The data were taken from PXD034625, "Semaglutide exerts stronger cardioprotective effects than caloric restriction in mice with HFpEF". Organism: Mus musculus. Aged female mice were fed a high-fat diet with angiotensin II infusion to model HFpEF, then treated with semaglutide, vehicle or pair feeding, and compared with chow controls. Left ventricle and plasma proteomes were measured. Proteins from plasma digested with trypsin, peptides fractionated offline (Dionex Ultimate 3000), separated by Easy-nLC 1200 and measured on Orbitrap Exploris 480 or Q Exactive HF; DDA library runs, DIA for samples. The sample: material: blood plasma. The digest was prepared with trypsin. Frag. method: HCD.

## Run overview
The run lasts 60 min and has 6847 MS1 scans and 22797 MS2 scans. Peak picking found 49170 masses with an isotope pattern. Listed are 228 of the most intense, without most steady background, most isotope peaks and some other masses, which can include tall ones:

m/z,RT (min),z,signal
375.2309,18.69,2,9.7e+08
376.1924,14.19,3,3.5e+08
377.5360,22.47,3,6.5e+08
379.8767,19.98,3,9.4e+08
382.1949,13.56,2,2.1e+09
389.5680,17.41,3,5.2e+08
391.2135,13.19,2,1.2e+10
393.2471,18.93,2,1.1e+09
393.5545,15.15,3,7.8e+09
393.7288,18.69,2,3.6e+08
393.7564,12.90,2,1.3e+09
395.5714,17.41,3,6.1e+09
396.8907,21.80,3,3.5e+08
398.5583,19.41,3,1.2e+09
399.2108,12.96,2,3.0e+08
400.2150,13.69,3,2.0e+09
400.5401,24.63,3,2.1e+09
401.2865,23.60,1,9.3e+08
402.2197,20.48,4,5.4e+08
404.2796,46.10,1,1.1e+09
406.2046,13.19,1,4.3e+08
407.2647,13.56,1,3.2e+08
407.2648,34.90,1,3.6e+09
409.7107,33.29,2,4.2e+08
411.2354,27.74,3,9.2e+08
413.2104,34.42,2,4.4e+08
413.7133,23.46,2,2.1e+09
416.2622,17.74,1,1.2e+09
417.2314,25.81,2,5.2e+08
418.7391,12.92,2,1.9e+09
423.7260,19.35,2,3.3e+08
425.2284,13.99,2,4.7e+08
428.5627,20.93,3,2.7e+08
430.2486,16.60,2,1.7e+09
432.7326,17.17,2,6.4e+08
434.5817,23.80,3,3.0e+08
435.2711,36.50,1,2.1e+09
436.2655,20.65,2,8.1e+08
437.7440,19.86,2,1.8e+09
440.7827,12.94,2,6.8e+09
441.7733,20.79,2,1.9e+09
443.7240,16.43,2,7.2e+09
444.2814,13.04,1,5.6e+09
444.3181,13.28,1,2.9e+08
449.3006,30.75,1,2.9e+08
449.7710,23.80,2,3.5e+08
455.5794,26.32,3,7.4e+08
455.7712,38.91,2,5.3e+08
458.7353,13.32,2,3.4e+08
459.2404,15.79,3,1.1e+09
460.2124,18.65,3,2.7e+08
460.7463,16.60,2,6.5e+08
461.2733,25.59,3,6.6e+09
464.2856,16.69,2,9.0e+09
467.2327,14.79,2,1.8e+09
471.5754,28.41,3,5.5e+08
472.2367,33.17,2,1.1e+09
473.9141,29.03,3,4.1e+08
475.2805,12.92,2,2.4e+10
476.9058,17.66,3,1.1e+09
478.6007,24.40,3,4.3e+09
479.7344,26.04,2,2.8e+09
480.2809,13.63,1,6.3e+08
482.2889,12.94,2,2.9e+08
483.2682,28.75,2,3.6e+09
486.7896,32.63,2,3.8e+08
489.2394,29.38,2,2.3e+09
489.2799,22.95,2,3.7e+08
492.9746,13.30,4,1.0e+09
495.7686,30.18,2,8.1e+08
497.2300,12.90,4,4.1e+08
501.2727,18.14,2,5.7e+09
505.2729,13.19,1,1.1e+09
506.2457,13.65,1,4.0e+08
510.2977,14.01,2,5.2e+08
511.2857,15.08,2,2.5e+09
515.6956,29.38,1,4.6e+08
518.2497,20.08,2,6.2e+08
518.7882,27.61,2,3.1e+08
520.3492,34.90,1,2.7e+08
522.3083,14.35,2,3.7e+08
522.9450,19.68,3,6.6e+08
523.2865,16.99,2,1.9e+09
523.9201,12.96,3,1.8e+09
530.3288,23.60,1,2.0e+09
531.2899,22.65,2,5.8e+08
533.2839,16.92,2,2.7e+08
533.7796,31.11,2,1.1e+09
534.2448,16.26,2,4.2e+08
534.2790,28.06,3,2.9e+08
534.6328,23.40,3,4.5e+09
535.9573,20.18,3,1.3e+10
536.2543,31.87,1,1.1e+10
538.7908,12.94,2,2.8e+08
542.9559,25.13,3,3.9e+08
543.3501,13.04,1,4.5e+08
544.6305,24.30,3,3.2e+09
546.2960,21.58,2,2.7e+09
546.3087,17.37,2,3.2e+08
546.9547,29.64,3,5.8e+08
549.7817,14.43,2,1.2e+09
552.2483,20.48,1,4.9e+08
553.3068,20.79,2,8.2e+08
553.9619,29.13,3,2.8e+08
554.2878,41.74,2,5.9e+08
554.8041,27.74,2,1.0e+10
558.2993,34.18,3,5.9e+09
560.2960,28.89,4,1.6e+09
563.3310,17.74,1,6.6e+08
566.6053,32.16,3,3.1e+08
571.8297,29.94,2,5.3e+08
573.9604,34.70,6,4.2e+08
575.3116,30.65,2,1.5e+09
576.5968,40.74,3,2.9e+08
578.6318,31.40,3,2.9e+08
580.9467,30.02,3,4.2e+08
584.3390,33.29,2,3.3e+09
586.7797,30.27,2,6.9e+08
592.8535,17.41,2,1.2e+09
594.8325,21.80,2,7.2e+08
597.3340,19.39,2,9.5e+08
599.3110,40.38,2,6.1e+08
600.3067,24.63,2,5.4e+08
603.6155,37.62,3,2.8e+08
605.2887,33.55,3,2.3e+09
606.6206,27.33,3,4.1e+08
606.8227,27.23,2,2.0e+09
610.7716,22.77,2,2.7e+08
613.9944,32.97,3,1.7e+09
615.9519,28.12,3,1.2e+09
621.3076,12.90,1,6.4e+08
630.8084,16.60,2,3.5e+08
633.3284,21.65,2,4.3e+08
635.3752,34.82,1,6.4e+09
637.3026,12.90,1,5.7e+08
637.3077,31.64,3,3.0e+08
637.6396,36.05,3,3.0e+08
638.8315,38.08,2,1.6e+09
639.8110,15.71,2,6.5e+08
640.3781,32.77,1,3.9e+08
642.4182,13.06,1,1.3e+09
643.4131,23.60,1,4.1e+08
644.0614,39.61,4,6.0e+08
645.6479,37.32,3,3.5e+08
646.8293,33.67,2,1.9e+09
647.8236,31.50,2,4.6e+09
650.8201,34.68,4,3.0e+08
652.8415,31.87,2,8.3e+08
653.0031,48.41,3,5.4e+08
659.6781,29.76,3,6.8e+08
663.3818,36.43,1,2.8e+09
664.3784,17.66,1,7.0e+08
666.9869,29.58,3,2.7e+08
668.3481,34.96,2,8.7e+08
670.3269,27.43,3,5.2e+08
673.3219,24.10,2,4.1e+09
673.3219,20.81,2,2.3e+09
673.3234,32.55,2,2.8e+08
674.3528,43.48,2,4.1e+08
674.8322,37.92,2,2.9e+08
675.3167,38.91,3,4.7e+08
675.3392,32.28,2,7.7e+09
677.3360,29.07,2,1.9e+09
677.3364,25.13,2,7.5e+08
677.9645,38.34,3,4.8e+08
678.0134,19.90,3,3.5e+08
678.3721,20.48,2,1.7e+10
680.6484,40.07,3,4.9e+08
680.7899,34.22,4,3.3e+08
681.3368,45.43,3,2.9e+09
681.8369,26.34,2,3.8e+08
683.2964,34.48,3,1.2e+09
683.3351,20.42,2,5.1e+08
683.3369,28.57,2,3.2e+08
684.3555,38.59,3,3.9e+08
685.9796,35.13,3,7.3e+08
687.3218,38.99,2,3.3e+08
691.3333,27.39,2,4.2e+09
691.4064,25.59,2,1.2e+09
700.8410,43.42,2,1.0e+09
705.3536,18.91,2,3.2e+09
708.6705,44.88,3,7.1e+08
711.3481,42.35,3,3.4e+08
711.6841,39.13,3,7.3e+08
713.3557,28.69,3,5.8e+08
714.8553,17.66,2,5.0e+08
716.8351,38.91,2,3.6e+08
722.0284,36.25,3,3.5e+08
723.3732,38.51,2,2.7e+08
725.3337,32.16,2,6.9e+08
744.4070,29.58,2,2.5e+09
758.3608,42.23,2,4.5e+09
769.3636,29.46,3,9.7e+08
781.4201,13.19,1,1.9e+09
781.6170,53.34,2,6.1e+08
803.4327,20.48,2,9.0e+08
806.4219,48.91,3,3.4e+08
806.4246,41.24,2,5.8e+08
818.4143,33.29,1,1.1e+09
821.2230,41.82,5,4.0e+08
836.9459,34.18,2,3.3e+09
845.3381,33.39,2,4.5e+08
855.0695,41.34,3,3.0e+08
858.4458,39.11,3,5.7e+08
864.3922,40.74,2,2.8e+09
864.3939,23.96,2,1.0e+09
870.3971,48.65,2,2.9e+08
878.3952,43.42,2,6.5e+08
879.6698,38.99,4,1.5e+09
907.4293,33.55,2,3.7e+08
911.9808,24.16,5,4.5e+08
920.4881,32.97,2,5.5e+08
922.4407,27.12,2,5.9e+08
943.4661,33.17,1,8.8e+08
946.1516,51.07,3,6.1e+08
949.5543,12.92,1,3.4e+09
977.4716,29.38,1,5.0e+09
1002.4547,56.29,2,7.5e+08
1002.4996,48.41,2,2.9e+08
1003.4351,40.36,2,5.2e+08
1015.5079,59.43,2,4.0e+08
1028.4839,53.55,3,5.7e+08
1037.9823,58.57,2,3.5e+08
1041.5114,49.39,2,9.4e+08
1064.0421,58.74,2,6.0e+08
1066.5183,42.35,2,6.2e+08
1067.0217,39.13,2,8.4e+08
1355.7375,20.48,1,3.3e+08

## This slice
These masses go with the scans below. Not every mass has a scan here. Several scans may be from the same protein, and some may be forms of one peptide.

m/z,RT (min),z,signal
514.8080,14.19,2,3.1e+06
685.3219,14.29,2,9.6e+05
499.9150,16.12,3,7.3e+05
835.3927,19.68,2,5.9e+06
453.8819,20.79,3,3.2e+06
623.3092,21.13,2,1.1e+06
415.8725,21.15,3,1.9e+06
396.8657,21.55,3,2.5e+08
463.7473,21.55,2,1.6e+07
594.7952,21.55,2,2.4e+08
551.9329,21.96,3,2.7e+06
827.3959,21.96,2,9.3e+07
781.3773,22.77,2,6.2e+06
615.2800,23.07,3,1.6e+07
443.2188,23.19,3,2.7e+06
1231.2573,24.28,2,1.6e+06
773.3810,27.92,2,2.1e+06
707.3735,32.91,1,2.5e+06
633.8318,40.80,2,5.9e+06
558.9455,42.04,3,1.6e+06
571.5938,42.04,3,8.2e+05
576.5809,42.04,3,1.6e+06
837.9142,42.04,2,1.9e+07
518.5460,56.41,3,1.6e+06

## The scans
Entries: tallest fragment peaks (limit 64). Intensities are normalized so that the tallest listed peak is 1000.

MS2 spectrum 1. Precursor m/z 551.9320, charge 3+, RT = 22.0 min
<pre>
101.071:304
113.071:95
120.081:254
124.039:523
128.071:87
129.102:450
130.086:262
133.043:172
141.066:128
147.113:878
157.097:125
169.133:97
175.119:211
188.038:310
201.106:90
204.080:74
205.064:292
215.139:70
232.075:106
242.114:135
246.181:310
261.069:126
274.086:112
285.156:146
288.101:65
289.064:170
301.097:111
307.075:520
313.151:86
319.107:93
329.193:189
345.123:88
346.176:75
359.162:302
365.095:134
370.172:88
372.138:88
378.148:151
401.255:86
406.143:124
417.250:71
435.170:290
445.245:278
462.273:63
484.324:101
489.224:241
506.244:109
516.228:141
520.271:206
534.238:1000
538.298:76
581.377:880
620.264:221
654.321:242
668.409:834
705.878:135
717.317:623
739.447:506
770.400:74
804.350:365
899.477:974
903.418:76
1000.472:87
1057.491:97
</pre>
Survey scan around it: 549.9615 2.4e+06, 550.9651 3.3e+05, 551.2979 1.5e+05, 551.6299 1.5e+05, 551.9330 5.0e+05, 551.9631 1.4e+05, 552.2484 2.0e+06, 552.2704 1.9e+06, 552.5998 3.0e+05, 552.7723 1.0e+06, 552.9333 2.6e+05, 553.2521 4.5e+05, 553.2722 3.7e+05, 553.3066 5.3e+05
Identified fragments:
* 101.07 = imm. Q
* 129.10 = a(2)
* 133.04 = imm. C(cam)
* 157.10 = b(2)
* 175.12 = y(1)
* 242.11 = internal P[Oxidation]GA
* 285.16 = b(3)
* 313.15 = internal P[Oxidation]GAA
* 329.19 = y(3)
* 359.16 = y(6)++
* 370.17 = internal QP[Oxidation]GA
* 489.22 = y(4)
* 620.26 = y(5)
* 654.32 = b(8)
* 717.32 = y(6)
* 804.35 = y(7)
* 903.42 = y(8)
* 1000.47 = y(9)
* 1057.49 = y(10)
Top hit: VGQP[Oxidation]GAAGPVSPMC[Carbamidomethyl]PGR
Conf.: moderate, 70%
Close rivals: n/a
Source protein: Alpha-2-HS-glycoprotein (Ahsg, P29699), if the peptide is right

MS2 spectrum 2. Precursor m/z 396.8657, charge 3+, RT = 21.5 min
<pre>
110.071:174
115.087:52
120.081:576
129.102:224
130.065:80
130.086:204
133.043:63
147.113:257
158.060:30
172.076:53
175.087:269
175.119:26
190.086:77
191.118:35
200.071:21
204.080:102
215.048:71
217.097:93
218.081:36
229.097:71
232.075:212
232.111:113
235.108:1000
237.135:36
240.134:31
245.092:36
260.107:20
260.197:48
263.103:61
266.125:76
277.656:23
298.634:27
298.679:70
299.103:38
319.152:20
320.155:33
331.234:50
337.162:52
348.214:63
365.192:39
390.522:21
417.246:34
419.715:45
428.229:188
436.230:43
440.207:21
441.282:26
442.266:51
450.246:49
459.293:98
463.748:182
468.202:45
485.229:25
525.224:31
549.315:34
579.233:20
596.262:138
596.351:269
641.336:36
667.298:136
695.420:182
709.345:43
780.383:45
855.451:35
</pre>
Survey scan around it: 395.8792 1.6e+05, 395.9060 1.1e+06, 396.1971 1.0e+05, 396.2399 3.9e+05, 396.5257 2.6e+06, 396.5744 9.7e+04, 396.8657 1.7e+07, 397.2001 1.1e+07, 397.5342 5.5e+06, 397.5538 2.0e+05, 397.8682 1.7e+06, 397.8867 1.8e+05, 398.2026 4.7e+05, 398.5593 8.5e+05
Identified fragments:
* 110.07 = imm. H
* 120.08 = imm. F
* 129.10 = y(1)-H2O
* 130.09 = y(1)-NH3
* 133.04 = imm. C(cam)
* 147.11 = y(1)
* 204.08 = internal AC[Carbamidomethyl]-CO
* 232.08 = internal AC[Carbamidomethyl]
* 232.11 = internal C[Carbamidomethyl]V-CO
* 235.11 = a(2)
* 237.14 = internal VH
* 245.09 = b(2)-H2O
* 260.11 = internal C[Carbamidomethyl]V
* 260.20 = y(2)
* 263.10 = b(2)
* 266.13 = internal HQ
* 298.68 = y(5)++
* 331.23 = y(3)
* 337.16 = internal HQA
* 348.21 = y(6)++
* 365.19 = internal VHQ
* 419.72 = y(7)-NH3++
* 428.23 = y(7)++
* 436.23 = internal VHQA
* 441.28 = y(4)-H2O
* 442.27 = y(4)-NH3
* 450.25 = internal HQAL
* 459.29 = y(4)
* 463.75 = y(8)++
* 468.20 = internal AC[Carbamidomethyl]VH
* 525.22 = internal C[Carbamidomethyl]VHQ
* 596.35 = y(5)
* 695.42 = y(6)
* 855.45 = y(7)
Top hit: DFAC[Carbamidomethyl]VHQALK
Conf.: very high, 99%
Close rivals: n/a
Source protein: Plasma protease C1 inhibitor (Serping1, P97290)

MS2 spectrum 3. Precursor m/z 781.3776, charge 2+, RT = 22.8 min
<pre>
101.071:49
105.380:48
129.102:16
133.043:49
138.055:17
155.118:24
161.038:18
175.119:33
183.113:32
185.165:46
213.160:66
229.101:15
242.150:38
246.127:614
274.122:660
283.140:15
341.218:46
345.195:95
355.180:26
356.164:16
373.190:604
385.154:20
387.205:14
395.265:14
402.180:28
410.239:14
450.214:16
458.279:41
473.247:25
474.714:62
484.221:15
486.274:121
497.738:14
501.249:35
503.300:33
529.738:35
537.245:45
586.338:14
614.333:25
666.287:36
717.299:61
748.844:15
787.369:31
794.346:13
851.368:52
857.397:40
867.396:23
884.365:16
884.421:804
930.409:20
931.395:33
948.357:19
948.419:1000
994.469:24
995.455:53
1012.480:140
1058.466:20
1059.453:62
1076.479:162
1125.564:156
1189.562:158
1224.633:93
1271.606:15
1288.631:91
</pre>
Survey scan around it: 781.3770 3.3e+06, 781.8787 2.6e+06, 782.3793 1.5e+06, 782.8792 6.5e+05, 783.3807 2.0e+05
Identified fragments:
* 101.07 = imm. Q
* 133.04 = a(1)
* 175.12 = y(1)
* 185.17 = internal IV-CO
* 213.16 = internal IV
* 242.15 = internal LQ
* 246.13 = a(2)
* 274.12 = b(2)
* 283.14 = internal QPG
* 341.22 = internal VLQ
* 345.20 = a(3)
* 355.18 = b(3)-H2O
* 373.19 = b(3)
* 450.21 = y(4)
* 458.28 = a(4)
* 473.25 = y(5)-CH4SO
* 474.71 = y(9)++
* 486.27 = b(4)
* 529.74 = y(10)-H2O++
* 537.25 = y(5)
* 586.34 = a(5)
* 614.33 = b(5)
* 666.29 = y(6)
* 787.37 = y(8)-CH4SO
* 794.35 = y(7)
* 851.37 = y(8)
* 884.42 = y(9)-CH4SO
* 930.41 = y(9)-H2O
* 931.40 = y(9)-NH3
* 948.42 = y(9)
* 1012.48 = y(10)-CH4SO
* 1058.47 = y(10)-H2O
* 1059.45 = y(10)-NH3
* 1076.48 = y(10)
* 1125.56 = y(11)-CH4SO
* 1189.56 = y(11)
* 1224.63 = y(12)-CH4SO
* 1271.61 = y(12)-NH3
* 1288.63 = y(12)
Top hit: C[Carbamidomethyl]IVLQPGQESGM[Oxidation]AR
Conf.: very high, 99%
Close rivals: n/a
Source protein: Isoform 3 of Interferon alpha/beta receptor 2 (Ifnar2, O35664-3)

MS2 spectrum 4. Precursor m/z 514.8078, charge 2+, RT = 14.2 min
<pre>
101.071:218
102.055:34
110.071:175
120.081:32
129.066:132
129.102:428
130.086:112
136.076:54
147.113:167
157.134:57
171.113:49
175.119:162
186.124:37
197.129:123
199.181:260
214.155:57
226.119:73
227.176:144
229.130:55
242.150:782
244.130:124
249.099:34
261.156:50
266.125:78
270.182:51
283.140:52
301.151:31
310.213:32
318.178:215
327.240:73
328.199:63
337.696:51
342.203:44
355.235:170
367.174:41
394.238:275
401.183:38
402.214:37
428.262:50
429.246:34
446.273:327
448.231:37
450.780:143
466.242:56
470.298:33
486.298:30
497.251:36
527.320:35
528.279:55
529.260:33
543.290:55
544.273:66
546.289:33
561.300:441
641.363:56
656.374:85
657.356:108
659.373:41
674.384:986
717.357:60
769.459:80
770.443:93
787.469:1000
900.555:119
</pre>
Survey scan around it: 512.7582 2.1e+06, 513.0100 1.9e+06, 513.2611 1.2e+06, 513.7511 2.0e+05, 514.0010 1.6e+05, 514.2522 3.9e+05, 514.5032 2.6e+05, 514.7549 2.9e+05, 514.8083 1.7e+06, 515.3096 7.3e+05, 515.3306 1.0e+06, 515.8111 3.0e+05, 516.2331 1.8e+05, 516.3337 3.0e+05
Identified fragments:
* 101.07 = a(2)
* 129.07 = b(2)
* 129.10 = y(1)-H2O
* 130.09 = y(1)-NH3
* 147.11 = y(1)
* 186.12 = internal KG
* 199.18 = internal IL-CO
* 214.16 = a(3)
* 227.18 = internal IL
* 242.15 = b(3)
* 244.13 = y(2)-NH3
* 261.16 = y(2)
* 301.15 = y(3)-NH3
* 318.18 = y(3)
* 327.24 = a(4)
* 337.70 = y(6)++
* 342.20 = internal LLD
* 355.24 = b(4)
* 394.24 = y(7)++
* 428.26 = y(4)-H2O
* 429.25 = y(4)-NH3
* 446.27 = y(4)
* 450.78 = y(8)++
* 470.30 = internal LLDK
* 486.30 = y(9)++
* 543.29 = y(5)-H2O
* 544.27 = y(5)-NH3
* 561.30 = y(5)
* 656.37 = y(6)-H2O
* 657.36 = y(6)-NH3
* 674.38 = y(6)
* 769.46 = y(7)-H2O
* 770.44 = y(7)-NH3
* 787.47 = y(7)
* 900.56 = y(8)
Top hit: GAILLDKGNK
Conf.: very high, 99%
Close rivals: n/a
Source protein: Interleukin-1 receptor type 2 (Il1r2, P27931)

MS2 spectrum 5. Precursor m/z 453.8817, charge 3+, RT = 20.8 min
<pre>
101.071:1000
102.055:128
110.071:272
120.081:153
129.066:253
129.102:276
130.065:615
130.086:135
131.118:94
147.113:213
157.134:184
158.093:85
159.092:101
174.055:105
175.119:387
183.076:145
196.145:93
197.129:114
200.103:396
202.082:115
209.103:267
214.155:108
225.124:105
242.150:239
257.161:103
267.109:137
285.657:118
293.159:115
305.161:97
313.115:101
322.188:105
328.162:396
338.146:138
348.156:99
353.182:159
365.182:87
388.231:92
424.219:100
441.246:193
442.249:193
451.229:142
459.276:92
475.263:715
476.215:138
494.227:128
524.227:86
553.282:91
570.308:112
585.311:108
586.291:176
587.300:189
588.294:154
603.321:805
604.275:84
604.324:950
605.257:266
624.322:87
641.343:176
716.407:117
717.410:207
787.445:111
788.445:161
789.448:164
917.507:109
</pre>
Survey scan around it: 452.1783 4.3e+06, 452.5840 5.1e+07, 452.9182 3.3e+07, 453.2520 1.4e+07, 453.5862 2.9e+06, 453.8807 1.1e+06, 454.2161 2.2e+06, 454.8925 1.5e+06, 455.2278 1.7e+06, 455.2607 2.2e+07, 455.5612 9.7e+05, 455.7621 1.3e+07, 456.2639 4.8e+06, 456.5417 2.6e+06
Identified fragments:
* 101.07 = imm. Q
* 102.06 = imm. E
* 110.07 = imm. H
* 129.10 = y(1)-H2O
* 130.09 = y(1)-NH3
* 147.11 = y(1)
* 157.13 = a(2)
* 159.09 = imm. W
* 322.19 = b(3)
* 348.16 = y(2)-NH3
* 365.18 = y(2)
* 451.23 = b(4)
* 476.22 = y(3)-H2O
* 494.23 = y(3)
* 604.28 = y(4)-H2O
* 605.26 = y(4)-NH3
Top hit: IAHEWTQEW[Dioxidation]K
Conf.: low, 40%
Close rivals: n/a
Source protein: Growth hormone receptor (Ghr, P16882), if the peptide is right

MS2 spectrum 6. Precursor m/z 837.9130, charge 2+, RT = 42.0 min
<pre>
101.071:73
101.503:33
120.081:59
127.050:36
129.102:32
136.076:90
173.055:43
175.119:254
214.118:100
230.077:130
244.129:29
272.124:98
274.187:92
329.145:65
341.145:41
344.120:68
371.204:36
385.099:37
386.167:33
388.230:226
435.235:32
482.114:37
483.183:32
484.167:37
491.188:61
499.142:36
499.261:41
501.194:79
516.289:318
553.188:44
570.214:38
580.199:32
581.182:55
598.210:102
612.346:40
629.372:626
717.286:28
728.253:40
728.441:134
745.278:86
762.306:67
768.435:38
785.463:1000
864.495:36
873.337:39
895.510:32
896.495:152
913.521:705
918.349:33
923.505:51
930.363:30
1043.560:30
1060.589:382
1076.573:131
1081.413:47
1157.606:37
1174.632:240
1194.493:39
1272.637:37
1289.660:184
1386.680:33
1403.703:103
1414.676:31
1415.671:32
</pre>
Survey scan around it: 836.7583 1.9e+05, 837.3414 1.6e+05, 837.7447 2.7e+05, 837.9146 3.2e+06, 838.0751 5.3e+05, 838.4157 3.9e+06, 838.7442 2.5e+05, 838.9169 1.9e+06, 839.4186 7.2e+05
Identified fragments:
* 101.07 = imm. Q
* 120.08 = imm. F
* 173.06 = b(2)
* 175.12 = y(1)
* 214.12 = internal VN
* 230.08 = internal ND
* 244.13 = a(3)
* 272.12 = b(3)
* 274.19 = y(2)
* 329.15 = internal DVN
* 344.12 = internal NDN
* 371.20 = y(3)-NH3
* 386.17 = b(4)
* 388.23 = y(3)
* 483.18 = b(5)-H2O
* 484.17 = b(5)-NH3
* 491.19 = internal NDNF
* 499.26 = y(4)-NH3
* 501.19 = b(5)
* 516.29 = y(4)
* 598.21 = b(6)-NH3
* 612.35 = y(5)-NH3
* 629.37 = y(5)
* 728.44 = y(6)
* 745.28 = b(7)-NH3
* 762.31 = b(7)
* 768.44 = y(7)-NH3
* 785.46 = y(7)
* 873.34 = b(8)-NH3
* 896.50 = y(8)-NH3
* 913.52 = y(8)
* 930.36 = b(9)-NH3
* 1043.56 = y(9)-NH3
* 1060.59 = y(9)
* 1157.61 = y(10)-NH3
* 1174.63 = y(10)
* 1272.64 = y(11)-NH3
* 1289.66 = y(11)
* 1386.68 = y(12)-NH3
* 1403.70 = y(12)
Top hit: GDVNDNFQGVLQNVR
Conf.: very high, 99%
Close rivals: n/a
Source protein: Thrombospondin-1 (Thbs1, P35441)

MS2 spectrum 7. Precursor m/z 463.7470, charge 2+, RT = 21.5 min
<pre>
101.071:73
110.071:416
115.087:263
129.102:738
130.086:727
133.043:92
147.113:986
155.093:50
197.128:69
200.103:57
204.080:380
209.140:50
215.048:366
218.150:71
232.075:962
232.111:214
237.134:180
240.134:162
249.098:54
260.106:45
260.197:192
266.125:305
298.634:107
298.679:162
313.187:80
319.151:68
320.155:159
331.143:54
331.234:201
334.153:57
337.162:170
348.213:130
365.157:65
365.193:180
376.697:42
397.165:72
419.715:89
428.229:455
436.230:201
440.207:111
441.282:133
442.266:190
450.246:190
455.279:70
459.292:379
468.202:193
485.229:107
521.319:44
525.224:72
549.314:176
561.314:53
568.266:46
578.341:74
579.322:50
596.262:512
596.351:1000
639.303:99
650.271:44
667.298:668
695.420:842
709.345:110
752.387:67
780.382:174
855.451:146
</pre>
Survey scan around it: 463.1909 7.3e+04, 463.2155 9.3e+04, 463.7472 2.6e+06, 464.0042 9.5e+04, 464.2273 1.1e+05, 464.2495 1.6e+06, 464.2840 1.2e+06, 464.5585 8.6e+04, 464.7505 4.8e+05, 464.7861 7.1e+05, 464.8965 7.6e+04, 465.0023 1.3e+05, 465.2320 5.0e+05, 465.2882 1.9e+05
Relative to scan 2, the neutral mass is about 262.10 Da lighter. The two peak together, so the shorter may have broken off the longer in the ion source. Shared peaks include scan 2's y(3), y(4), y(5), y(5)++, y(6), y(6)++, y(7) and y(7)++.
Identified fragments:
* 101.07 = imm. Q
* 110.07 = imm. H
* 129.10 = y(1)-H2O
* 130.09 = y(1)-NH3
* 133.04 = imm. C(cam)
* 147.11 = y(1)
* 200.10 = internal QA
* 204.08 = a(2)
* 209.14 = internal VH-CO
* 232.08 = b(2)
* 232.11 = internal C[Carbamidomethyl]V-CO
* 237.13 = internal VH
* 260.11 = internal C[Carbamidomethyl]V
* 260.20 = y(2)
* 266.13 = internal HQ
* 298.63 = b(5)++
* 298.68 = y(5)++
* 313.19 = internal QAL
* 331.14 = b(3)
* 331.23 = y(3)
* 334.15 = b(6)++
* 337.16 = internal HQA
* 348.21 = y(6)++
* 365.19 = internal VHQ
* 397.17 = internal C[Carbamidomethyl]VH
* 419.72 = y(7)-NH3++
* 428.23 = y(7)++
* 436.23 = internal VHQA
* 440.21 = a(4)
* 441.28 = y(4)-H2O
* 442.27 = y(4)-NH3
* 450.25 = internal HQAL
* 459.29 = y(4)
* 468.20 = b(4)
* 525.22 = internal C[Carbamidomethyl]VHQ
* 568.27 = a(5)
* 579.32 = y(5)-NH3
* 596.26 = b(5)
* 596.35 = y(5)
* 639.30 = a(6)
* 650.27 = b(6)-NH3
* 667.30 = b(6)
* 695.42 = y(6)
* 752.39 = a(7)
* 780.38 = b(7)
* 855.45 = y(7)
Top hit: AC[Carbamidomethyl]VHQALK
Conf.: very high, 99%
Close rivals: n/a
Source protein: Plasma protease C1 inhibitor (Serping1, P97290)

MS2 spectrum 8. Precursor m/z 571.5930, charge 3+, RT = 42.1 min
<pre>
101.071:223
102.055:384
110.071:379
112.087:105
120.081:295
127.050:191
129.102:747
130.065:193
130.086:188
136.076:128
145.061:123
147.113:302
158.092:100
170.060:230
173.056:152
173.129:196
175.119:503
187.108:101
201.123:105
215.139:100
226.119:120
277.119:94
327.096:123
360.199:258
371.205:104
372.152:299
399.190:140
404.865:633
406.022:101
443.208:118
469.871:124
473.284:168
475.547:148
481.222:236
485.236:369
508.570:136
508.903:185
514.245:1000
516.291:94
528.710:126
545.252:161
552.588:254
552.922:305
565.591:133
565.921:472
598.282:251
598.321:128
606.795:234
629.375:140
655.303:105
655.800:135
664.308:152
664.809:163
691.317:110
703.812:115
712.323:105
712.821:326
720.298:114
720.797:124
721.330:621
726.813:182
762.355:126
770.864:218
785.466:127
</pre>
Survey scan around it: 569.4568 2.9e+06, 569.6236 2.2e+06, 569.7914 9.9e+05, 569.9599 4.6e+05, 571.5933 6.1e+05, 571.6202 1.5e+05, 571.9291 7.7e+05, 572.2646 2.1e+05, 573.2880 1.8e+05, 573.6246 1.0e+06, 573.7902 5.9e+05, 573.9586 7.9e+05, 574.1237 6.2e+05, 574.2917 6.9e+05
Relative to scan 6, this peptide measures about 37.95 Da heavier. Recurring here: scan 6's b(2), y(1), y(4), y(5) and y(7).
Identified fragments:
* 101.07 = imm. Q
* 112.09 = imm. R-NH3
* 120.08 = imm. F
* 145.06 = a(2)
* 158.09 = y(1)-NH3
* 173.06 = b(2)
* 175.12 = y(1)
* 371.21 = y(3)-NH3
* 481.22 = y(12)+++
* 514.25 = y(13)+++
* 516.29 = y(4)
* 552.59 = y(14)+++
* 552.92 = y(14)+++ isotope
* 565.59 = p-H2O+++
* 565.92 = p-NH3+++
* 629.38 = y(5)
* 655.30 = y(11)-H2O++
* 655.80 = y(11)-NH3++
* 664.31 = y(11)++
* 664.81 = y(11)++ isotope
* 712.32 = y(12)-H2O++
* 712.82 = y(12)-NH3++
* 721.33 = y(12)++
* 762.36 = y(13)-NH3++
* 770.86 = y(13)++
* 785.47 = y(7)
Top hit: GDVNDNFQGVLQNVR plus a calcium ion in place of two protons (+37.947 Da), site not determined
Conf.: high, 90%
Close rivals: n/a
Source protein: Thrombospondin-1 (Thbs1, P35441)

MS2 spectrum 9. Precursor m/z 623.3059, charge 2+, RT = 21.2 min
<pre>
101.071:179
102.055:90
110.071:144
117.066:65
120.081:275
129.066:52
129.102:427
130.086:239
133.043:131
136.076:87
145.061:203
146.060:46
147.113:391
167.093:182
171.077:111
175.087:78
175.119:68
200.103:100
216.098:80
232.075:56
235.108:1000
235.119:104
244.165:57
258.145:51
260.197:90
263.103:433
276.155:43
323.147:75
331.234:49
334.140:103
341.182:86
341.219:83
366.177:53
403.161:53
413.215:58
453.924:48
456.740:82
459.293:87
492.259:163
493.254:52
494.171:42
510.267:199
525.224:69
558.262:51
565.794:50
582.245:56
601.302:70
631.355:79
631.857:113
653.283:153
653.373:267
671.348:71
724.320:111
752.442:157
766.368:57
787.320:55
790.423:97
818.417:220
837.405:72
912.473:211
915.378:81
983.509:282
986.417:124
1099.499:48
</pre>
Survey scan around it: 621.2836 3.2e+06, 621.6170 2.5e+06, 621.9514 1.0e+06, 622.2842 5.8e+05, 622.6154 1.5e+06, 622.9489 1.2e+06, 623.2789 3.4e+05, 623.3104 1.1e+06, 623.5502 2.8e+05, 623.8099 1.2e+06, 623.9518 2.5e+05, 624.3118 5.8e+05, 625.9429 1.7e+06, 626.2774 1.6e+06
Relative to scan 2, the neutral mass is about 57.02 Da heavier. The peaks in common include scan 2's b(2), y(1), y(2), y(3) and y(4). Shifted by that mass, divided by the ion's charge: scan 2's y(5) to 653.37, y(6) to 752.44, y(7) to 912.47, y(7)++ to 456.74, y(8)++ to 492.26.
Identified fragments:
* 101.07 = imm. Q
* 110.07 = imm. H
* 120.08 = imm. F
* 129.10 = y(1)-H2O
* 130.09 = y(1)-NH3
* 133.04 = imm. C(cam)
* 147.11 = y(1)
* 200.10 = internal QA
* 232.08 = internal AC[Carbamidomethyl]
* 235.11 = a(2)
* 260.20 = y(2)
* 263.10 = b(2)
* 323.15 = internal H[Carbamidomethyl]Q
* 331.23 = y(3)
* 334.14 = b(3)
* 456.74 = y(7)++
* 459.29 = y(4)
* 492.26 = y(8)++
* 493.25 = internal VH[Carbamidomethyl]QA
* 494.17 = b(4)
* 525.22 = internal AC[Carbamidomethyl]VH[Carbamidomethyl]
* 565.79 = y(9)++
* 582.25 = internal C[Carbamidomethyl]VH[Carbamidomethyl]Q
* 653.37 = y(5)
* 752.44 = y(6)
* 787.32 = b(6)
* 912.47 = y(7)
* 915.38 = b(7)
* 983.51 = y(8)
* 986.42 = b(8)
* 1099.50 = b(9)
Top hit: DFAC[Carbamidomethyl]VH[Carbamidomethyl]QALK
Conf.: high, 90%
Close rivals: n/a
Source protein: Plasma protease C1 inhibitor (Serping1, P97290)

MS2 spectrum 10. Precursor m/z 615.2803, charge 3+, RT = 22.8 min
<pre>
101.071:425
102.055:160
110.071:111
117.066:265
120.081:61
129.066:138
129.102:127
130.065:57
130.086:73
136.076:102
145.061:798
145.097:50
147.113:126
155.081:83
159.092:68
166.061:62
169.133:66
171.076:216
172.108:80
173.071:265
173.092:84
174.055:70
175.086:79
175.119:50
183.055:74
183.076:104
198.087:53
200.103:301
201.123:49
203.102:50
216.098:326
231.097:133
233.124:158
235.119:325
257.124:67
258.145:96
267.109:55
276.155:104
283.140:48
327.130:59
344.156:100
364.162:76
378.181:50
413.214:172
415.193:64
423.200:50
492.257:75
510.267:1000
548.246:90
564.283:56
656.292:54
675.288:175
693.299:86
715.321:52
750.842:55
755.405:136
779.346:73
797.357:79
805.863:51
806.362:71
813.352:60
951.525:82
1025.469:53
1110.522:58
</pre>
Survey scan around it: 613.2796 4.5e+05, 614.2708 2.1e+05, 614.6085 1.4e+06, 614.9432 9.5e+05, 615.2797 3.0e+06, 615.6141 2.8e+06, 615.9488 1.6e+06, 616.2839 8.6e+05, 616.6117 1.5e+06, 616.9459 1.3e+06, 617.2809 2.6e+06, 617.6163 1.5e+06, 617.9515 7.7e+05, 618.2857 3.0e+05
Identified fragments:
* 101.07 = imm. Q
* 102.06 = imm. E
* 110.07 = imm. H
* 117.07 = a(2)
* 129.07 = internal GA
* 129.10 = y(1)-H2O
* 130.09 = y(1)-NH3
* 145.06 = b(2)
* 145.10 = internal AT-CO
* 147.11 = y(1)
* 155.08 = internal AT-H2O
* 159.09 = imm. W
* 172.11 = internal AQ-CO
* 173.09 = internal AT
* 198.09 = b(3)-H2O
* 200.10 = internal AQ
* 203.10 = internal TE-CO
* 216.10 = b(3)
* 231.10 = internal TE
* 235.12 = internal PH
* 257.12 = internal GAQ
* 258.15 = y(2)-H2O
* 267.11 = internal HE
* 276.16 = y(2)
* 327.13 = b(4)-NH3
* 344.16 = b(4)
* 364.16 = internal PHE
* 413.21 = y(3)
* 415.19 = b(5)
* 492.26 = y(4)-H2O
* 510.27 = y(4)
* 656.29 = y(10)-NH3++
* 715.32 = y(11)++
* 750.84 = y(12)++
* 805.86 = y(13)-H2O++
* 806.36 = y(13)-NH3++
Top hit: SGAQATWTEESWPHEK
Conf.: moderate, 75%
Close rivals: n/a

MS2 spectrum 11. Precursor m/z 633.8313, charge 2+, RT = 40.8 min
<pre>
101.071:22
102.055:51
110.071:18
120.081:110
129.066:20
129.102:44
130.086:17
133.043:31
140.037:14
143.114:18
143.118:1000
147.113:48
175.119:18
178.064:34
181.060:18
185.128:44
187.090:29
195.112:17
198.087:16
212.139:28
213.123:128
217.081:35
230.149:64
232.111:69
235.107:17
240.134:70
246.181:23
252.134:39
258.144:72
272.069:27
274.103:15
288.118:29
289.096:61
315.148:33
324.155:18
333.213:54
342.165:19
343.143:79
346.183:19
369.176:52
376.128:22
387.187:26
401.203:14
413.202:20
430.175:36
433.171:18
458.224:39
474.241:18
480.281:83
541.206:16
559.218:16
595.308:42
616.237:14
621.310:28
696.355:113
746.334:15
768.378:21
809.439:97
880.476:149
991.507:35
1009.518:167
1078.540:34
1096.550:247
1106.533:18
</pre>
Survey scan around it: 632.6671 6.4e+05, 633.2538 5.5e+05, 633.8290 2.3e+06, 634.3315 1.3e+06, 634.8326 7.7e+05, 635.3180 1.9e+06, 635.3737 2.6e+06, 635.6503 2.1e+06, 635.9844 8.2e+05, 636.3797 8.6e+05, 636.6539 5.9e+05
Identified fragments:
* 102.06 = imm. E
* 120.08 = imm. F
* 129.10 = y(1)-H2O
* 130.09 = y(1)-NH3
* 143.12 = a(1)
* 147.11 = y(1)
* 185.13 = internal AL
* 217.08 = internal SE
* 230.15 = a(2)
* 235.11 = internal FS
* 240.13 = b(2)-H2O
* 246.18 = y(2)
* 258.14 = b(2)
* 288.12 = internal SEA
* 333.21 = y(3)
* 369.18 = b(3)-H2O
* 387.19 = b(3)
* 401.20 = internal SEAL
* 458.22 = b(4)
* 480.28 = y(4)
* 595.31 = y(5)
* 696.36 = y(6)
* 809.44 = y(7)
* 880.48 = y(8)
* 991.51 = y(9)-H2O
* 1009.52 = y(9)
* 1078.54 = y(10)-H2O
* 1096.55 = y(10)
Top hit: [Carbamidomethyl]-LSEALTDFSVK
Conf.: moderate, 75%
Close rivals: n/a
Source protein: Plasma protease C1 inhibitor (Serping1, P97290), if the peptide is right

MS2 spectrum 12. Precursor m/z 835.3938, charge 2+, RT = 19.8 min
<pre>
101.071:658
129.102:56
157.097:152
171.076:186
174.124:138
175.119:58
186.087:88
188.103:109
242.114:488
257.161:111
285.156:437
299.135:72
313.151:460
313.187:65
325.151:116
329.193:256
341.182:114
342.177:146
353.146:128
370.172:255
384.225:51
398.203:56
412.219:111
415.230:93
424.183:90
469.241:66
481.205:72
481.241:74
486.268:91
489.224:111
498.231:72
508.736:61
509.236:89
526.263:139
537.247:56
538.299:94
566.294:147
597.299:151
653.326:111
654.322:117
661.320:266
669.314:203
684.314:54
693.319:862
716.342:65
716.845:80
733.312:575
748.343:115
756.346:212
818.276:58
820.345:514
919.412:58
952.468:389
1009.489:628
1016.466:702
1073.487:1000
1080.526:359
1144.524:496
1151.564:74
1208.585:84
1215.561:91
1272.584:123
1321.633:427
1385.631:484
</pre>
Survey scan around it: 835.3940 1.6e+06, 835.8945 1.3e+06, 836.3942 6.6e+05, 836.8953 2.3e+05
Identified fragments:
* 101.07 = imm. Q
* 129.10 = a(2)
* 157.10 = b(2)
* 171.08 = internal P[Oxidation]G
* 175.12 = y(1)
* 186.09 = internal GQ
* 242.11 = internal QP[Oxidation]
* 257.16 = a(3)
* 285.16 = b(3)
* 299.14 = internal GQP[Oxidation]
* 313.15 = internal P[Oxidation]GAA
* 329.19 = y(3)
* 341.18 = internal GPVS
* 370.17 = internal QP[Oxidation]GA
* 398.20 = b(4)
* 489.22 = y(4)
* 508.74 = y(9)++
* 509.24 = b(6)-NH3
* 526.26 = b(6)
* 537.25 = y(10)++
* 597.30 = b(7)
* 654.32 = b(8)
* 661.32 = y(14)-CH4SO++
* 669.31 = y(6)-CH4SO
* 684.31 = y(14)-H2O++
* 693.32 = y(14)++
* 733.31 = y(6)
* 748.34 = y(15)-H2O++
* 756.35 = y(7)-CH4SO
* 820.35 = y(7)
* 919.41 = y(8)
* 952.47 = y(9)-CH4SO
* 1009.49 = y(10)-CH4SO
* 1016.47 = y(9)
* 1073.49 = y(10)
* 1080.53 = y(11)-CH4SO
* 1144.52 = y(11)
* 1151.56 = y(12)-CH4SO
* 1208.59 = y(13)-CH4SO
* 1215.56 = y(12)
* 1272.58 = y(13)
* 1321.63 = y(14)-CH4SO
* 1385.63 = y(14)
Top hit: VGQP[Oxidation]GAAGPVSPM[Oxidation]C[Carbamidomethyl]PGR
Conf.: moderate, 80%
Close rivals: VGQP[Oxidation]GAAGPVSP[Oxidation]MC[Carbamidomethyl]PGR (very low, 10%)
Source protein: Alpha-2-HS-glycoprotein (Ahsg, P29699)

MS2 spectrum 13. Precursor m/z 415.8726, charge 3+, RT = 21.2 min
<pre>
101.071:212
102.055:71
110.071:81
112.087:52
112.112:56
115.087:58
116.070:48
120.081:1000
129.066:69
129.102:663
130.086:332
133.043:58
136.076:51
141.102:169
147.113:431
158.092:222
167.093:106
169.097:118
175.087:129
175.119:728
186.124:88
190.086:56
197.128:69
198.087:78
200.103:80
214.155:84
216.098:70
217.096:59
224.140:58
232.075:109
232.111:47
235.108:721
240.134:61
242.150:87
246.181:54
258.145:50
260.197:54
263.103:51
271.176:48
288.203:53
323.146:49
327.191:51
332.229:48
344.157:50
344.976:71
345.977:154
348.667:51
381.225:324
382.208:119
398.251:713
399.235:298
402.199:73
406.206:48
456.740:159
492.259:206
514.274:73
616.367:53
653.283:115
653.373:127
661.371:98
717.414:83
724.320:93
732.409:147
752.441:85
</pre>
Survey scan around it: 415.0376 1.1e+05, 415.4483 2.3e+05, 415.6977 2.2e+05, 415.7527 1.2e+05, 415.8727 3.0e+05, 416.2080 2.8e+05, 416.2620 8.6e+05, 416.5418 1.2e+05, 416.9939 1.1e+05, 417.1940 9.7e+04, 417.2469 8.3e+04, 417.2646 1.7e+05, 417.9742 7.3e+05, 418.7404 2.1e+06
Same neutral mass as scan 9, in a different charge state and at about the same time. The peaks in common include that scan's b(2), y(1), y(2), y(5), y(6), y(7)++ and y(8)++.
Identified fragments:
* 101.07 = imm. Q
* 110.07 = imm. H
* 120.08 = imm. F
* 129.10 = y(1)-H2O
* 130.09 = y(1)-NH3
* 133.04 = imm. C(cam)
* 147.11 = y(1)
* 235.11 = a(2)
* 260.20 = y(2)
* 263.10 = b(2)
* 327.19 = y(5)++
* 456.74 = y(7)++
* 492.26 = y(8)++
* 653.37 = y(5)
* 752.44 = y(6)
Top hit: DFAC[Carbamidomethyl]VH[Carbamidomethyl]QALK
Conf.: moderate, 70%
Close rivals: n/a
Source protein: Plasma protease C1 inhibitor (Serping1, P97290), if the peptide is right

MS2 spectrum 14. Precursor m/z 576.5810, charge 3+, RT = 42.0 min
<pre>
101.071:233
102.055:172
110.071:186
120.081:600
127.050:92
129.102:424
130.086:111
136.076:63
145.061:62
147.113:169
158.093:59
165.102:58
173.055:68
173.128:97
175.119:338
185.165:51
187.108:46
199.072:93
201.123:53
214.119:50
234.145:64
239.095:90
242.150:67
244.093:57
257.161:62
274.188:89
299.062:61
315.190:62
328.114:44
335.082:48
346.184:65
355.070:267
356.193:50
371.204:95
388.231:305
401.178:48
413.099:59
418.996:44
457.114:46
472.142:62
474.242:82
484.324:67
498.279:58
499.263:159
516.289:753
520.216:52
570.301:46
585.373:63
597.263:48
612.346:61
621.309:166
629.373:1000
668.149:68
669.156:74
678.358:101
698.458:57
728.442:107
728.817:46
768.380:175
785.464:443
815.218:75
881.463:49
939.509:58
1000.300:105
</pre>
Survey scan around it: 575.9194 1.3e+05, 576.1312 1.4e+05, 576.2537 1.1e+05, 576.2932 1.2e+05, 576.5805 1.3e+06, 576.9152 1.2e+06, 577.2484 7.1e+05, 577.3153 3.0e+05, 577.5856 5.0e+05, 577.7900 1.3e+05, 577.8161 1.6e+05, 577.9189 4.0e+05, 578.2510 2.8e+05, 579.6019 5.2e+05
Against scan 6, this peptide measures about 52.91 Da heavier. Recurring here: scan 6's b(2), y(1), y(2), y(3), y(4), y(5), y(6) and y(7). Shifted by that mass: scan 6's b(7) to 815.22.
Identified fragments:
* 101.07 = imm. Q
* 120.08 = imm. F
* 145.06 = a(2)
* 158.09 = y(1)-NH3
* 173.06 = b(2)
* 175.12 = y(1)
* 214.12 = internal VN
* 242.15 = internal LQ
* 257.16 = y(2)-NH3
* 274.19 = y(2)
* 315.19 = y(5)++
* 356.19 = internal LQN
* 371.20 = y(3)-NH3
* 388.23 = y(3)
* 498.28 = y(4)-H2O
* 499.26 = y(4)-NH3
* 516.29 = y(4)
* 612.35 = y(5)-NH3
* 629.37 = y(5)
* 668.15 = b(6)
* 728.44 = y(6)
* 728.82 = y(12)++
* 785.46 = y(7)
* 815.22 = b(7)
* 1000.30 = b(9)
Top hit: GDVNDNFQGVLQNVR plus an iron(III) ion in place of three protons (+52.911 Da), site not determined
Conf.: high, 90%
Close rivals: n/a
Source protein: Thrombospondin-1 (Thbs1, P35441)

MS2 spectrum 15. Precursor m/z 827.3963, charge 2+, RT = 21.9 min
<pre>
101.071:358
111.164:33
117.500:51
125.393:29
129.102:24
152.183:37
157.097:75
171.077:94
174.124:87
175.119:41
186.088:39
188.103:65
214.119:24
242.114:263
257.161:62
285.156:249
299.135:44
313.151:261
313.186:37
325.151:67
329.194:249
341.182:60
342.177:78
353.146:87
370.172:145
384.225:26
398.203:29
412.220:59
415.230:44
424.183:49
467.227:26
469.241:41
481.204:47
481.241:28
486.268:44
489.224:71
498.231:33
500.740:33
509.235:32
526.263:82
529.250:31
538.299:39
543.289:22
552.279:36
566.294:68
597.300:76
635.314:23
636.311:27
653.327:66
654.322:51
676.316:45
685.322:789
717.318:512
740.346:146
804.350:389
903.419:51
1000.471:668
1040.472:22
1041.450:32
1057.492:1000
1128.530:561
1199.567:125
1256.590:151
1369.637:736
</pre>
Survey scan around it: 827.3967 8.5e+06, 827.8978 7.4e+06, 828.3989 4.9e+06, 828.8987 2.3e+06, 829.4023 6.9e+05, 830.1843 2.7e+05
Identified fragments:
* 101.07 = imm. Q
* 129.10 = a(2)
* 157.10 = b(2)
* 171.08 = internal P[Oxidation]G
* 175.12 = y(1)
* 186.09 = internal GQ
* 214.12 = internal QP[Oxidation]-CO
* 242.11 = internal QP[Oxidation]
* 257.16 = a(3)
* 285.16 = b(3)
* 299.14 = internal GQP[Oxidation]
* 313.15 = internal P[Oxidation]GAA
* 329.19 = y(3)
* 341.18 = internal GPVS
* 370.17 = internal QP[Oxidation]GA
* 398.20 = b(4)
* 467.23 = internal P[Oxidation]GAAGP
* 489.22 = y(4)
* 500.74 = y(9)++
* 509.24 = b(6)-NH3
* 526.26 = b(6)
* 529.25 = y(10)++
* 597.30 = b(7)
* 636.31 = b(8)-H2O
* 654.32 = b(8)
* 676.32 = y(14)-H2O++
* 685.32 = y(14)++
* 717.32 = y(6)
* 740.35 = y(15)-H2O++
* 804.35 = y(7)
* 903.42 = y(8)
* 1000.47 = y(9)
* 1040.47 = y(10)-NH3
* 1057.49 = y(10)
* 1128.53 = y(11)
* 1199.57 = y(12)
* 1256.59 = y(13)
* 1369.64 = y(14)
Top hit: VGQP[Oxidation]GAAGPVSPMC[Carbamidomethyl]PGR
Conf.: high, 90%
Close rivals: n/a
Source protein: Alpha-2-HS-glycoprotein (Ahsg, P29699)

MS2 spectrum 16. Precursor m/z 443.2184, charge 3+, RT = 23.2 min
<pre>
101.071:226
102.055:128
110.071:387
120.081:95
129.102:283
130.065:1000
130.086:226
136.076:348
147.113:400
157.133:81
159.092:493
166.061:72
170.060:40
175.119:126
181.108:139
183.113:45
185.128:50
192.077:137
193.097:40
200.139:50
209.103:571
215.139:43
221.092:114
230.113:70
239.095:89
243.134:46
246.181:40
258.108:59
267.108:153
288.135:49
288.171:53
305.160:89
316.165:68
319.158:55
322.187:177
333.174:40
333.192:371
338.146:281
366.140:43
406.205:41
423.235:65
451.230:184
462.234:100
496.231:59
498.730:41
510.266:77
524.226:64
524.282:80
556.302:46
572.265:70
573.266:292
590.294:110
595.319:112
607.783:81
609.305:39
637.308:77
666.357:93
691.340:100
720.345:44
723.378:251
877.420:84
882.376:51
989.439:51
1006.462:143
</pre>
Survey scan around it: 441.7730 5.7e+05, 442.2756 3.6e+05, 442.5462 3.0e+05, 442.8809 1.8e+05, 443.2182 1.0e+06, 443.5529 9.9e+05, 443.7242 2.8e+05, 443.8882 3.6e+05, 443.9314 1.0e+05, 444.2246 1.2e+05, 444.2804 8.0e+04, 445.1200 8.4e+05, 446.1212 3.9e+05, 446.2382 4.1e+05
Identified fragments:
* 101.07 = imm. Q
* 102.06 = imm. E
* 110.07 = imm. H
* 129.10 = y(1)-H2O
* 130.09 = y(1)-NH3
* 147.11 = y(1)
* 157.13 = a(2)
* 159.09 = imm. W
* 185.13 = b(2)
* 316.17 = y(2)-NH3
* 319.16 = b(5)++
* 322.19 = b(3)
* 333.19 = y(2)
* 338.15 = internal AHE
* 423.24 = a(4)
* 451.23 = b(4)
* 462.23 = y(3)
* 524.23 = internal AHEW
* 572.27 = y(8)++
* 573.27 = y(4)-NH3
* 590.29 = y(4)
* 607.78 = y(9)++
* 637.31 = b(5)
* 691.34 = y(5)
* 720.35 = b(6)-H2O
* 877.42 = y(6)
* 989.44 = y(7)-NH3
* 1006.46 = y(7)
Top hit: IAHEWTQEWK
Conf.: very high, 99%
Close rivals: n/a
Source protein: Growth hormone receptor (Ghr, P16882)

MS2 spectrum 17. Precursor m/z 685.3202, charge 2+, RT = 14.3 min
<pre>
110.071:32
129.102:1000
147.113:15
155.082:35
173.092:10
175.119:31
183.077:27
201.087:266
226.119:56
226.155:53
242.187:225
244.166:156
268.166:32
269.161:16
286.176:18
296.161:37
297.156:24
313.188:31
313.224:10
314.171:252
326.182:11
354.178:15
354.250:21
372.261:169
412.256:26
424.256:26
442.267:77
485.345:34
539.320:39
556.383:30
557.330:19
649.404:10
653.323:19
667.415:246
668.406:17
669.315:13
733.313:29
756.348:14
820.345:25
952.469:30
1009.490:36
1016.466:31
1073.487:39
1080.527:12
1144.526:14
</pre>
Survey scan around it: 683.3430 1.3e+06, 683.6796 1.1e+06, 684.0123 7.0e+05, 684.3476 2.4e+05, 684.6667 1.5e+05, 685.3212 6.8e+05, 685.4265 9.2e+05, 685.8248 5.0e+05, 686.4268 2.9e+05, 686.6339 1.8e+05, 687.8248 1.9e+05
Identified fragments:
* 155.08 = b(2)
* 175.12 = y(1)
* 226.12 = b(3)
* 269.16 = a(4)
* 297.16 = b(4)
* 326.18 = a(5)
* 354.18 = b(5)
* 653.32 = p-CH4SO++
* 669.32 = y(6)-CH4SO
* 733.31 = y(6)
* 756.35 = y(7)-CH4SO
* 820.35 = y(7)
* 952.47 = y(9)-CH4SO
* 1009.49 = y(10)-CH4SO
* 1016.47 = y(9)
* 1073.49 = y(10)
* 1080.53 = y(11)-CH4SO
* 1144.53 = y(11)
Top hit: PGAAGPVSPM[Oxidation]C[Carbamidomethyl]PGR
Conf.: low, 45%
Close rivals: PGAAGPVSPMC[Carbamidomethyl]P[Oxidation]GR (low, 45%)
Source protein: Alpha-2-HS-glycoprotein (Ahsg, P29699)

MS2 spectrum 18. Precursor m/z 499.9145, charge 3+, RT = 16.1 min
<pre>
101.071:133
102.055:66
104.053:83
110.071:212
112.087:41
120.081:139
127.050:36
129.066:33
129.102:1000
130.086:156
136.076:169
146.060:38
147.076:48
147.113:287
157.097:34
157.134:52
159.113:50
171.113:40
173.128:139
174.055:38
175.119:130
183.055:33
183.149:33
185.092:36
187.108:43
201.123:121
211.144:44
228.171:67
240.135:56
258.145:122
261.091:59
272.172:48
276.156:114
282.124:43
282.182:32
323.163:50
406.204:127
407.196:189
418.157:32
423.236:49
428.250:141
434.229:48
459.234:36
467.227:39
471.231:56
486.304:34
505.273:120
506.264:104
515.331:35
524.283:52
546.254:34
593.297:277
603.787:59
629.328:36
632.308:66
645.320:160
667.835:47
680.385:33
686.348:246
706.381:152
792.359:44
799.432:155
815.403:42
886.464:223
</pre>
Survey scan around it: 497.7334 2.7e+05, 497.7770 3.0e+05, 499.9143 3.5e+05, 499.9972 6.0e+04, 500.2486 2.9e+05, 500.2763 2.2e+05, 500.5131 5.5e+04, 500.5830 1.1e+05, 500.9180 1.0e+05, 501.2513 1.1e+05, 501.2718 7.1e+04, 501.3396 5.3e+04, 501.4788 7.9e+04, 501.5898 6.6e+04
Identified fragments:
* 101.07 = imm. Q
* 102.06 = imm. E
* 104.05 = imm. M
* 129.10 = y(1)-H2O
* 130.09 = y(1)-NH3
* 147.11 = y(1)
* 211.14 = b(2)-NH3
* 228.17 = b(2)
* 258.15 = y(2)-H2O
* 276.16 = y(2)
* 323.16 = b(6)++
* 407.20 = y(3)
* 418.16 = internal SSQD
* 506.26 = y(4)
* 593.30 = y(5)
* 645.32 = b(6)
* 706.38 = y(6)
* 792.36 = b(7)
Top hit: VKSSQDM[Oxidation]LSVMEK
Conf.: very high, 99%
Close rivals: n/a
Source protein: Plasma protease C1 inhibitor (Serping1, P97290)

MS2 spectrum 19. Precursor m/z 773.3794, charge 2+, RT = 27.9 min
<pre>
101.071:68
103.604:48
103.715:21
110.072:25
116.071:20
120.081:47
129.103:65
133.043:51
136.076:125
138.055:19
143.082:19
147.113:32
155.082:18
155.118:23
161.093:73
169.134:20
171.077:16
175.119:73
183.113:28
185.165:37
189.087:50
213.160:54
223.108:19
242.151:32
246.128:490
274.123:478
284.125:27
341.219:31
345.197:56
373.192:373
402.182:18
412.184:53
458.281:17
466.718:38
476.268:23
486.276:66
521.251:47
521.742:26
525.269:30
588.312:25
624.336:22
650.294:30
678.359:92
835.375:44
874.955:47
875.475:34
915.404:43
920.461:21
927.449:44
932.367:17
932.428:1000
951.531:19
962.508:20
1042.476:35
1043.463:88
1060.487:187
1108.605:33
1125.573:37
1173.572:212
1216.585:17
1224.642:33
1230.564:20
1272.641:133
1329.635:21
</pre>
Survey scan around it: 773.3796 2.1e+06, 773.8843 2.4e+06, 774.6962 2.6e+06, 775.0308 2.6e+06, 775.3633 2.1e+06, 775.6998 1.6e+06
Compared with scan 3, this peptide measures about 16.00 Da lighter. Recurring here: that scan's b(2), b(3), b(4) and y(1). Moved by the same mass, divided by the ion's charge: that scan's y(5) to 521.25, y(6) to 650.29, y(8) to 835.38, y(9) to 932.43, y(9)++ to 466.72.
Identified fragments:
* 101.07 = imm. Q
* 133.04 = a(1)
* 155.08 = internal PG
* 175.12 = y(1)
* 185.17 = internal IV-CO
* 213.16 = internal IV
* 242.15 = internal LQ
* 246.13 = a(2)
* 274.12 = b(2)
* 341.22 = internal VLQ
* 345.20 = a(3)
* 373.19 = b(3)
* 412.18 = internal PGQE
* 458.28 = a(4)
* 466.72 = y(9)++
* 486.28 = b(4)
* 521.25 = y(5)
* 521.74 = y(10)-H2O++
* 650.29 = y(6)
* 835.38 = y(8)
* 915.40 = y(9)-NH3
* 932.43 = y(9)
* 1042.48 = y(10)-H2O
* 1043.46 = y(10)-NH3
* 1060.49 = y(10)
* 1173.57 = y(11)
* 1272.64 = y(12)
Top hit: C[Carbamidomethyl]IVLQPGQESGMAR
Conf.: very high, 99%
Close rivals: n/a
Source protein: Isoform 3 of Interferon alpha/beta receptor 2 (Ifnar2, O35664-3)

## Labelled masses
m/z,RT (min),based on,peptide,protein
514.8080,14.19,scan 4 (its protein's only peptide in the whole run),GAILLDKGNK,Il1r2 (rests on one peptide)
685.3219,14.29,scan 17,PGAAGPVSPM[Oxidation]C[Carbamidomethyl]PGR (site uncertain),Ahsg
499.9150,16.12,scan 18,VKSSQDM[Oxidation]LSVMEK,Serping1
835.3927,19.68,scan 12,VGQP[Oxidation]GAAGPVSPM[Oxidation]C[Carbamidomethyl]PGR (site uncertain),Ahsg
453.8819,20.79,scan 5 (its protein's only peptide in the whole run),IAHEWTQEW[Dioxidation]K (only a guess),"Ghr, if the peptide is right (rests on one peptide)"
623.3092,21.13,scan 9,DFAC[Carbamidomethyl]VH[Carbamidomethyl]QALK,Serping1
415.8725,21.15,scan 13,DFAC[Carbamidomethyl]VH[Carbamidomethyl]QALK (uncertain),"Serping1, if the peptide is right"
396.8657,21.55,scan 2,DFAC[Carbamidomethyl]VHQALK,Serping1
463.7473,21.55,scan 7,AC[Carbamidomethyl]VHQALK,Serping1
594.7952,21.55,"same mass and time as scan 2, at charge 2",DFAC[Carbamidomethyl]VHQALK,Serping1
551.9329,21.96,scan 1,VGQP[Oxidation]GAAGPVSPMC[Carbamidomethyl]PGR (uncertain),"Ahsg, if the peptide is right"
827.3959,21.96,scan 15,VGQP[Oxidation]GAAGPVSPMC[Carbamidomethyl]PGR,Ahsg
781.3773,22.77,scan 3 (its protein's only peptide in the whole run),C[Carbamidomethyl]IVLQPGQESGM[Oxidation]AR,Ifnar2 (rests on one peptide)
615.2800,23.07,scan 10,SGAQATWTEESWPHEK (uncertain),-
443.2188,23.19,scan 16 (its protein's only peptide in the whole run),IAHEWTQEWK,Ghr (rests on one peptide)
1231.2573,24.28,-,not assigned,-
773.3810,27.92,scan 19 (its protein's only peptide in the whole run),C[Carbamidomethyl]IVLQPGQESGMAR,Ifnar2 (rests on one peptide)
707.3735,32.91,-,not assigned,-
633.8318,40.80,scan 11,[Carbamidomethyl]-LSEALTDFSVK (uncertain),"Serping1, if the peptide is right"
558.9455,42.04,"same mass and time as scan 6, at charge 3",GDVNDNFQGVLQNVR,Thbs1
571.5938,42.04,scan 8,"GDVNDNFQGVLQNVR, carrying a calcium ion in place of two protons (+37.947 Da) at an undetermined site",Thbs1
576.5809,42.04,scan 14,"GDVNDNFQGVLQNVR plus an iron(III) ion in place of three protons (+52.911 Da), site not determined",Thbs1
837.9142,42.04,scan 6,GDVNDNFQGVLQNVR,Thbs1
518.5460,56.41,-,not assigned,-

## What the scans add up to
- Scans 2, 7, 9 and 18: 3 peptides of Plasma protease C1 inhibitor (Serping1, P97290). These scans cover residues 207-216 and 407-419 of its 504 residues. Scans 11 and 13 may belong here too.
- Scans 12, 15 and 17: 2 peptides of Alpha-2-HS-glycoprotein (Ahsg, P29699). These scans cover residues 323-339 of its 345 residues. Scan 1 may belong here too.